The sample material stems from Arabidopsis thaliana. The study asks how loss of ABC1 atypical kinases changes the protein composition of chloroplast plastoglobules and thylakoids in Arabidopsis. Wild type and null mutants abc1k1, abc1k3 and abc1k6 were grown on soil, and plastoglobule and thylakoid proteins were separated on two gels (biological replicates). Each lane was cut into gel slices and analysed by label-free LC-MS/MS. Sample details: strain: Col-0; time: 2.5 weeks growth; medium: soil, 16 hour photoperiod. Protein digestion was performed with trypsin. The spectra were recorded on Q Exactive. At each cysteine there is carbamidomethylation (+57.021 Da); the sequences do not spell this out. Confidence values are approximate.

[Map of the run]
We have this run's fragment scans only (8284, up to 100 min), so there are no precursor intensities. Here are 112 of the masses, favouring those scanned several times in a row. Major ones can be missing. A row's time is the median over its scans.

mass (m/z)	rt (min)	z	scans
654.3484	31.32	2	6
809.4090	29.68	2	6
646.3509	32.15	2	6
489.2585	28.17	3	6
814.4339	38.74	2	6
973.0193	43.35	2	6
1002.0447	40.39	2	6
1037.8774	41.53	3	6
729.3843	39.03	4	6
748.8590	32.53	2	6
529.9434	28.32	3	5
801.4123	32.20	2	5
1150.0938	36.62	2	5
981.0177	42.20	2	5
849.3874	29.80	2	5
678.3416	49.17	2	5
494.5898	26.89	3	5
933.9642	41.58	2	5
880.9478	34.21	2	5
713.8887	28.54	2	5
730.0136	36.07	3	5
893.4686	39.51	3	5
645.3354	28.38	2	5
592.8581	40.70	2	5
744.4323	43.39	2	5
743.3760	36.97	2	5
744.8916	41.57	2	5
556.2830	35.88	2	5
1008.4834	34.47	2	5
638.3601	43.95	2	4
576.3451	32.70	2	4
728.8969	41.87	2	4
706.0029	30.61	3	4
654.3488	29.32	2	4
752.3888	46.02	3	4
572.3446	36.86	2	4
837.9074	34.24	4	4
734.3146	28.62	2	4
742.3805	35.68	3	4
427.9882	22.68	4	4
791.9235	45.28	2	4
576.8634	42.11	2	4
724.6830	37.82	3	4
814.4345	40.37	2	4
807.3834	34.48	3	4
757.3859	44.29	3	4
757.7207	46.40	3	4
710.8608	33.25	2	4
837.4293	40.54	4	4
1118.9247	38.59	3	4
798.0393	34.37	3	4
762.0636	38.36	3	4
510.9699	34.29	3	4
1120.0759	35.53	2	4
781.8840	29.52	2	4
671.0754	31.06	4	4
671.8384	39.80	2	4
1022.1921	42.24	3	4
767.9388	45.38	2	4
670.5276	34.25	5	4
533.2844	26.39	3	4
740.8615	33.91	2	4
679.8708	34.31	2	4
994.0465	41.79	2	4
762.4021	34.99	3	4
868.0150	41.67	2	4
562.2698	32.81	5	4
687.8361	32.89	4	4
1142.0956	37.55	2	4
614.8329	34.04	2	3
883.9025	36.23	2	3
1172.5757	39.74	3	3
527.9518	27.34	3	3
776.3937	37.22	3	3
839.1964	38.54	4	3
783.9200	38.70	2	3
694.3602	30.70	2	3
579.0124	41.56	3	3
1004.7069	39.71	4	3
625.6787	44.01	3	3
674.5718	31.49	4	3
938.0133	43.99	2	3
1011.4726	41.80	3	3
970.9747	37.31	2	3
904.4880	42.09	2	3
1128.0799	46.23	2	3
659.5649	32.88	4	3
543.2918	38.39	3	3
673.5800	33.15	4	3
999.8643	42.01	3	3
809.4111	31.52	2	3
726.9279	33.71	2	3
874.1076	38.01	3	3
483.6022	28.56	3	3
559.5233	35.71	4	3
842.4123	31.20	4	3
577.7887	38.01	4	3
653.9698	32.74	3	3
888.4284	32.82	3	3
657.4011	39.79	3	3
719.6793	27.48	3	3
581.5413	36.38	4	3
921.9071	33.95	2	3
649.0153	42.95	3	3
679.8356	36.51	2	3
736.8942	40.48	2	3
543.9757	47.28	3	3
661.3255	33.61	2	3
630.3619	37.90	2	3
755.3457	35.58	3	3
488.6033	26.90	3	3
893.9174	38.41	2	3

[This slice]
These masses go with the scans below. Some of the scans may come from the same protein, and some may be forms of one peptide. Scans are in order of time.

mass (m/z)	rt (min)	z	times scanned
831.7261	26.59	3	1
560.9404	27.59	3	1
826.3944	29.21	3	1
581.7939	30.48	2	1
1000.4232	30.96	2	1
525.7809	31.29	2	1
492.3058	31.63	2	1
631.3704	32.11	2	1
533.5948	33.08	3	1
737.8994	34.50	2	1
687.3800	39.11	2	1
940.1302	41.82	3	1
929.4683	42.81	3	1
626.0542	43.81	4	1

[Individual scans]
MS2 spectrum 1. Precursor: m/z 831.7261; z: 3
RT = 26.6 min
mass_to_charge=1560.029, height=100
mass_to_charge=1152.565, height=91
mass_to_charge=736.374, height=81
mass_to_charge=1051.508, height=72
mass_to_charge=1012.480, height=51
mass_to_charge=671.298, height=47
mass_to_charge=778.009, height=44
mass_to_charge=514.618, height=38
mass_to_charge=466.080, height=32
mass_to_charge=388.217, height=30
Fragment annotation: 736.374: y6, 1051.508: y9, 1152.565: y10, 1012.480: b10, 671.298: b13(2+)
Peptide: SVDGQTHSTVNNTTDSLNTM(+15.99)NIK (uncertain, 60%); else something else (uncertain, 40%)

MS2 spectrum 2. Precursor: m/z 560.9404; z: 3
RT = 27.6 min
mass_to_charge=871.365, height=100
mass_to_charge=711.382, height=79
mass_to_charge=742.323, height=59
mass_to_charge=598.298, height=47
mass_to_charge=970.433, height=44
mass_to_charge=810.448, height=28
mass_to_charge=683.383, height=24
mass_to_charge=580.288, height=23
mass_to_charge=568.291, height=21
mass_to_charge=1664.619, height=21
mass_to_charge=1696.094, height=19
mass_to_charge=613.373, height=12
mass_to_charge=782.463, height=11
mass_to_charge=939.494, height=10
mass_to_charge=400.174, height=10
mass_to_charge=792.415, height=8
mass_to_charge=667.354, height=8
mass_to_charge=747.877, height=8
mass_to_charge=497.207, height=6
Fragment annotation: 742.323: y5, 871.365: y6, 970.433: y7, 598.298: b6, 711.382: b7, 810.448: b8, 939.494: b9, 580.288: b6-18, 683.383: a7
Peptide: RGEGPTLVECE(+14.02)TYR (outside chance, 30%); else RGEGPTLVECETYR(+14.02) (outside chance, 5%); else something else (favoured, 65%)
The peaks do not settle the modification site.

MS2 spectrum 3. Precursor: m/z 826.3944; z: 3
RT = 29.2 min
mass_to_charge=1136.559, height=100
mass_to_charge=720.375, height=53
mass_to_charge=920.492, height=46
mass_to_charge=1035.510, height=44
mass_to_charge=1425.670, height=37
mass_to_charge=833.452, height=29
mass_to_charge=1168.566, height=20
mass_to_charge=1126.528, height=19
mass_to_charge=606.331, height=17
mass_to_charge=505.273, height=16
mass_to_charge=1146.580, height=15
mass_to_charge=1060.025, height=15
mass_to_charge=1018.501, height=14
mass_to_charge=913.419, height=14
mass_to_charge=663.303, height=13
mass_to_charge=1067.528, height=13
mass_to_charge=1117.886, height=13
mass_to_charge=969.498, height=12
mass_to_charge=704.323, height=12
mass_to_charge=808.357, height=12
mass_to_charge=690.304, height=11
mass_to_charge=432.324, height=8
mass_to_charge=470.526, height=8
Fragment annotation: 505.273: y4, 606.331: y5, 720.375: y6, 833.452: y7, 920.492: y8, 1035.510: y9, 1136.559: y10, 1060.025: y19(2+), 913.419: b9, 1126.528: b11, 1018.501: y9-17
Peptide: SVDGQTHSTVNNTTDSLNTMNIK (probable, 90%)

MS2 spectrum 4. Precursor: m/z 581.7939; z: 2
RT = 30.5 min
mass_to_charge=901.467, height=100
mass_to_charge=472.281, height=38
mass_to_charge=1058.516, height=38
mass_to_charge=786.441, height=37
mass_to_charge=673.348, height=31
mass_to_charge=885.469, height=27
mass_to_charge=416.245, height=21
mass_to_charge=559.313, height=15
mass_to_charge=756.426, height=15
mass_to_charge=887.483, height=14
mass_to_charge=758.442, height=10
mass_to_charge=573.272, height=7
Fragment annotation: 472.281: y4, 559.313: y5, 786.441: y7, 901.467: y8
Peptide: NFDLNSPEVK (secure, 99%)

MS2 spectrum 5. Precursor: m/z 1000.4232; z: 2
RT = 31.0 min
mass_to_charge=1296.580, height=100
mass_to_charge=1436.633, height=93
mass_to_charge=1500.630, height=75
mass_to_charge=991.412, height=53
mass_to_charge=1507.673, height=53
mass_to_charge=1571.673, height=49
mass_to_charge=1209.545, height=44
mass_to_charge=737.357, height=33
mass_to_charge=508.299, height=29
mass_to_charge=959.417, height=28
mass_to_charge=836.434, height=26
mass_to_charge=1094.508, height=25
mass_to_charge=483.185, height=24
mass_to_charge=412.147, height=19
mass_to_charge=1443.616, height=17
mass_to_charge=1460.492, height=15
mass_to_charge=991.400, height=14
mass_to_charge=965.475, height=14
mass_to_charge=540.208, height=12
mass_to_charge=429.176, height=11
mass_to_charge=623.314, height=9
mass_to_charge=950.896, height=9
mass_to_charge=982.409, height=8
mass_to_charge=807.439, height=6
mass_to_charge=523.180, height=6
Fragment annotation: 508.299: y4, 623.314: y5, 737.357: y6, 836.434: y7, 965.475: y8, 1094.508: y9, 1209.545: y10, 1296.580: y11, 1443.616: y12, 1500.630: y13, 1571.673: y14, 429.176: b4, 1436.633: y13-64, 1507.673: y14-64, 412.147: b4-17, 483.185: b5-17, 540.208: b6-17, 991.412: precursor-18(2+)
Peptide: QDGQAGM(+15.99)SDEEVNDFVSR (secure, 99%)

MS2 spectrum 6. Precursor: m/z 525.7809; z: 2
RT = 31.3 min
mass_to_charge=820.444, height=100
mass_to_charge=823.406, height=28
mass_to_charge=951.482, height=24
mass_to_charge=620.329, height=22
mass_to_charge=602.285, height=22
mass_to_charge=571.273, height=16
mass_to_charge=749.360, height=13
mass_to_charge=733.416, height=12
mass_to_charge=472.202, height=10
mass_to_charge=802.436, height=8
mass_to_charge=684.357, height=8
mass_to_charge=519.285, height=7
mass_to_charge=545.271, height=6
Fragment annotation: 519.285: y5, 620.329: y6, 733.416: y7, 820.444: y8, 951.482: y9, 802.436: y8-18
Peptide: VMSLTDGLSK (secure, 99%)

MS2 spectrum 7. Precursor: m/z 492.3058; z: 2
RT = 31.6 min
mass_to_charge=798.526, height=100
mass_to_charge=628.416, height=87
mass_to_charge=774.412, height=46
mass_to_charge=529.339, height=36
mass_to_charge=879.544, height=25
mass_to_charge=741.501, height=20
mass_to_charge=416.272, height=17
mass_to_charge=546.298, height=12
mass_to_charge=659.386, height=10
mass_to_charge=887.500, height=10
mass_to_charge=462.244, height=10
Fragment annotation: 529.339: y4, 628.416: y5, 741.501: y6, 798.526: y7
Peptide: NAGIVLLQR (secure, 99%)

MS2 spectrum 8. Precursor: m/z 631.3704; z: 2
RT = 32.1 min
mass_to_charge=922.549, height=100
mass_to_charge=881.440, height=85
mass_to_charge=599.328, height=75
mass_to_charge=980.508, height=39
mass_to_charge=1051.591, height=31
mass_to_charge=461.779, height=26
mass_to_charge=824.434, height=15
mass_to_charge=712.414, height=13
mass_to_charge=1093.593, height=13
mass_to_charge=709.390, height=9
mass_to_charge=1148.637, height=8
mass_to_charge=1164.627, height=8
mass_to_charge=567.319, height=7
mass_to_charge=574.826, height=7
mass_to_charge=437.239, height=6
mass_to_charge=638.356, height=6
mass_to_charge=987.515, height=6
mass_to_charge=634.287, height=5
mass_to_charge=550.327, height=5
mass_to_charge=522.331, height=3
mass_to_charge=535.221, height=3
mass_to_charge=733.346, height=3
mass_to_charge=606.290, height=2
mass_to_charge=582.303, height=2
Fragment annotation: 599.328: y6, 712.414: y7, 922.549: y9, 461.779: y9(2+), 1051.591: y10, 1148.637: y11, 574.826: y11(2+), 437.239: b4, 550.327: b5, 582.303: y6-17, 522.331: a5
Peptide: IPEPLIPQAGAR (secure, 99%)
Apparently also in the isolation window: VALVGDAAGYVTK (2+, m/z 632.35): 567.319: y5, 638.356: y6, 709.390: y7, 881.440: y9, 980.508: y10, 1093.593: y11, 1164.627: y12

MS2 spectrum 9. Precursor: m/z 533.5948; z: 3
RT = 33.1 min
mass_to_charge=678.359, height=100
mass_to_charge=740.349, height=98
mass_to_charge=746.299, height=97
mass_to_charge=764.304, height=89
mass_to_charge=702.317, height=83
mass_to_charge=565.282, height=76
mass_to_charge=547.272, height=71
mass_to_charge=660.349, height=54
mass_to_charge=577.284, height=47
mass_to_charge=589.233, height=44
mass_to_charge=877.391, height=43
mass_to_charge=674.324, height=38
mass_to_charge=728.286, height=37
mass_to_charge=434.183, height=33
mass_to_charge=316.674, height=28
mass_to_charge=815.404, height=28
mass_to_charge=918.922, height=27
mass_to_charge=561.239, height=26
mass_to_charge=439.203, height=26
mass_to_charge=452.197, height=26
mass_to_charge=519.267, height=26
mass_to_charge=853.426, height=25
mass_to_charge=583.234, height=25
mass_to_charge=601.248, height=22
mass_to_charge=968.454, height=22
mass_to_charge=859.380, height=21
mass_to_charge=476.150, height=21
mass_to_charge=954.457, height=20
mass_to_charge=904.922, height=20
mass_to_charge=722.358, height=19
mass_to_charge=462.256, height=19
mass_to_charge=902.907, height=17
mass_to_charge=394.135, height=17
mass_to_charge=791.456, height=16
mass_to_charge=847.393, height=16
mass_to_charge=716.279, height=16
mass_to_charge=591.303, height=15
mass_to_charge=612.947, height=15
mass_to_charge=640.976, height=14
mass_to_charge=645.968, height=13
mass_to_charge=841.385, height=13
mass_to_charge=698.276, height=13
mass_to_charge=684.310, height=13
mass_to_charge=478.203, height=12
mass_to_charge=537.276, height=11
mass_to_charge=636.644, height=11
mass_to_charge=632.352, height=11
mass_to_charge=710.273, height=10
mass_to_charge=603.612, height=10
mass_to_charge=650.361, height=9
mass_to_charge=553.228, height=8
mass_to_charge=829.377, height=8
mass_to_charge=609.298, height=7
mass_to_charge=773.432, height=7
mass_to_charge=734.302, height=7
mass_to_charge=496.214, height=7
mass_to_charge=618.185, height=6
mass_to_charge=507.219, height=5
Fragment annotation: 462.256: y4, 601.248: y5, 764.304: y6, 877.391: y7, 439.203: y7(2+), 496.214: b4, 609.298: b5, 583.234: y5-18, 746.299: y6-18, 859.380: y7-18, 478.203: b4-18
Peptide: EQHTLIIYDDLSK plus an aluminium ion in place of three protons (+23.958 Da), site not determined (probable, 90%)

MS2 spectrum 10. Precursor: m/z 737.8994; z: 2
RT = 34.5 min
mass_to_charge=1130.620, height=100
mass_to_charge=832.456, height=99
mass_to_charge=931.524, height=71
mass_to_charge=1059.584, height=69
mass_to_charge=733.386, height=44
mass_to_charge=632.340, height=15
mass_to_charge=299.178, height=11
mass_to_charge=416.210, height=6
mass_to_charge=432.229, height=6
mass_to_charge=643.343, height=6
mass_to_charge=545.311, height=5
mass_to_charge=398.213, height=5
Fragment annotation: 545.311: y4, 632.340: y5, 733.386: y6, 832.456: y7, 931.524: y8, 1059.584: y9, 1130.620: y10, 643.343: b7
Peptide: ASSVAQVVTSLQER (secure, 99%)

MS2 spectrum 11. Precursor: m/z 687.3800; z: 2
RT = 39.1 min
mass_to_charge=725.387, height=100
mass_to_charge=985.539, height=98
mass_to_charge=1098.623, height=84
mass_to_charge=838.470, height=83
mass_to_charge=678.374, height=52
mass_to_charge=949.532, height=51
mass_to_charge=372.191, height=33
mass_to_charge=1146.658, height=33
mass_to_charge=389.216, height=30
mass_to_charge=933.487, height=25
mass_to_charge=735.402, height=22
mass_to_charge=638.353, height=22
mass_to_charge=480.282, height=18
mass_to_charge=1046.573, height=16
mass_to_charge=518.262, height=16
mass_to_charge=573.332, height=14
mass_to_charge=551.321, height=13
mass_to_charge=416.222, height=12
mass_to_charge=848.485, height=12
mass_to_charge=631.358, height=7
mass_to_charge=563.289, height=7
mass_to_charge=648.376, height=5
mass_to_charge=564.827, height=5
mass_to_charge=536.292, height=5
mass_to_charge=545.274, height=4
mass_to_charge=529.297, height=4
Fragment annotation: 480.282: y4, 551.321: y5, 638.353: y6, 725.387: y7, 838.470: y8, 985.539: y9, 1098.623: y10, 389.216: b3, 536.292: b4, 372.191: b3-17, 631.358: b5-18, 933.487: b9-18, 1046.573: b10-18, 678.374: precursor-18(2+)
Peptide: QFLFISSAGIYK (secure, 99%)

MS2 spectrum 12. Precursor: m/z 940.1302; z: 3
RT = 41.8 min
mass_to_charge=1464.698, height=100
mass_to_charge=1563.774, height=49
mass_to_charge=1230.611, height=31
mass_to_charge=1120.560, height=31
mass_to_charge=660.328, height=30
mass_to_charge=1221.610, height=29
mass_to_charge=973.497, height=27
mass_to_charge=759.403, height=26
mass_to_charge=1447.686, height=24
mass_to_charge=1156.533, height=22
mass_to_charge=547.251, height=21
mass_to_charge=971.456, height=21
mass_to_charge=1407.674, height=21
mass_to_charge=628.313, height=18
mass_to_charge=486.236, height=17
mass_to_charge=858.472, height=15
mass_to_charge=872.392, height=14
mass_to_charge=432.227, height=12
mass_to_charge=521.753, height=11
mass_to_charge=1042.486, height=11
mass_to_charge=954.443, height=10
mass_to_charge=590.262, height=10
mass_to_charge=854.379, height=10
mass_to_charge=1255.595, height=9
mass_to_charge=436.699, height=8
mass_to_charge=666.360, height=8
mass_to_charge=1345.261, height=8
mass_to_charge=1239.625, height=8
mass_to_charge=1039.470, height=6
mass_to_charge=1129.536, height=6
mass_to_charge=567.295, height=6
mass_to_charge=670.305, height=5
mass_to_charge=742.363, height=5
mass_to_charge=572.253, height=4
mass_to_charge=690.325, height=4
Fragment annotation: 432.227: y4, 547.251: y5, 660.328: y6, 759.403: y7, 858.472: y8, 973.497: y9, 1120.560: y10, 1221.610: y11, 1407.674: y13, 1464.698: y14, 1563.774: y15, 590.262: b5, 872.392: b8, 971.456: b9, 1042.486: b10, 1156.533: b11, 1255.595: b12, 742.363: y7-17, 1447.686: y14-17, 572.253: b5-18, 854.379: b8-18, 954.443: b9-17
Peptide: TVW(+31.99)GNPANVANVVGGETFDVVLDNNGK (probable, 85%); else something else (outside chance, 15%)

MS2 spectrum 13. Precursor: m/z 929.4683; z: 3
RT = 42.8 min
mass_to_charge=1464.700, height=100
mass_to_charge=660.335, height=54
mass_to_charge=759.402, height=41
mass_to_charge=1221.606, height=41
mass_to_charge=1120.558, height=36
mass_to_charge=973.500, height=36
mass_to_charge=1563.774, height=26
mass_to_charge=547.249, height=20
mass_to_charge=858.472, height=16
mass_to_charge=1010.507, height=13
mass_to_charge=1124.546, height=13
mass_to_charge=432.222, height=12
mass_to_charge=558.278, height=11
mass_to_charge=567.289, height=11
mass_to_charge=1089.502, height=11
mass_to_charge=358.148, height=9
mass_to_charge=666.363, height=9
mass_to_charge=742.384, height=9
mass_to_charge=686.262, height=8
Compared with scan 12, the neutral mass is about 31.99 Da lighter. Recurring here: that scan's y6, y7, y8, y9, y10, y11, y14 and y15. Shifted by that mass: that scan's b10 to 1010.507, b11 to 1124.546.
Fragment annotation: 432.222: y4, 547.249: y5, 660.335: y6, 759.402: y7, 858.472: y8, 973.500: y9, 1120.558: y10, 1221.606: y11, 1464.700: y14, 1563.774: y15, 1010.507: b10, 1124.546: b11, 742.384: y7-17, 567.289: internal PANVAN
Peptide: TVWGNPANVANVVGGETFDVVLDNNGK (secure, 99%)

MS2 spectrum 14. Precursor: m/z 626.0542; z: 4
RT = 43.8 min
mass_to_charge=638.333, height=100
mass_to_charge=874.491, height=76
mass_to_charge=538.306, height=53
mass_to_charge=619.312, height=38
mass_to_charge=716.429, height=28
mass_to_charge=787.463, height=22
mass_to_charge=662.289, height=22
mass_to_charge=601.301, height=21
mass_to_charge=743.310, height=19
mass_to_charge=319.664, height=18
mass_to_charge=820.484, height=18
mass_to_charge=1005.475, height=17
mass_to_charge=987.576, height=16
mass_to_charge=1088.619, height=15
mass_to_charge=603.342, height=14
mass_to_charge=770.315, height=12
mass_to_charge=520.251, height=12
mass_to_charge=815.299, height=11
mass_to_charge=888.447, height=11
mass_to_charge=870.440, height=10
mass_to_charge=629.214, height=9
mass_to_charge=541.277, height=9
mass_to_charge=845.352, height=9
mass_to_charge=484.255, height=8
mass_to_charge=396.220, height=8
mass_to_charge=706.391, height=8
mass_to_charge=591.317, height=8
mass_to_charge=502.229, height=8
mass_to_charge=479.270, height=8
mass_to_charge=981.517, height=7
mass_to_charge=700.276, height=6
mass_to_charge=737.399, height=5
Fragment annotation: no assignments
Peptide: unidentified
Several fragments fit a peptide of similar m/z: QLDYVPATISALEEVVK (3+, m/z 625.68): 619.312: b5, 874.491: y8, 888.447: b8, 987.576: y9, 1088.619: y10

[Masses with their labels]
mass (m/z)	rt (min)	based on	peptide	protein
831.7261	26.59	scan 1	SVDGQTHSTVNNTTDSLNTM(+15.99)NIK (uncertain)	At3g57050, if the peptide is right
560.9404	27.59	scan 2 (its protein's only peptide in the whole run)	RGEGPTLVECE(+14.02)TYR (only a guess)	Pyruvate dehydrogenase E1 component subunit alpha (A0A7G2DRX4), if the peptide is right (rests on one peptide)
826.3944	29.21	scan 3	SVDGQTHSTVNNTTDSLNTMNIK	At3g57050
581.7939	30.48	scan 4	NFDLNSPEVK	TIC40
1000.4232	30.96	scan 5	QDGQAGM(+15.99)SDEEVNDFVSR	GLYK
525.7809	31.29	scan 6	VMSLTDGLSK	OVA4
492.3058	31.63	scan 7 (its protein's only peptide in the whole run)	NAGIVLLQR	RBSK (rests on one peptide)
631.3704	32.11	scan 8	IPEPLIPQAGAR	OVA4
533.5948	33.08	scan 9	EQHTLIIYDDLSK with an aluminium ion in place of three protons (+23.958 Da) (unlocalised)	atpA
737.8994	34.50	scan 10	ASSVAQVVTSLQER	atpA
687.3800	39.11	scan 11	QFLFISSAGIYK	CSP41A
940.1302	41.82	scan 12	TVW(+31.99)GNPANVANVVGGETFDVVLDNNGK	CSP41A
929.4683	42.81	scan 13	TVWGNPANVANVVGGETFDVVLDNNGK	CSP41A
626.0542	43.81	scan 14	unknown	-

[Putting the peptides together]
- Scans 6 and 8: 2 peptides of Tryptophan--tRNA ligase, chloroplastic/mitochondrial (OVA4, Q8RXE9). These scans cover residues 248-269 of its 408 residues.
- Scans 9 and 10: 2 peptides of ATP synthase subunit alpha, chloroplastic (atpA, P56757). These scans cover residues 203-216 and 254-266 of its 507 residues.
- Scans 11, 12 and 13: 2 peptides of Chloroplast stem-loop binding protein of 41 kDa a, chloroplastic (CSP41A, Q9LYA9). These scans cover residues 141-167 and 186-197 of its 406 residues.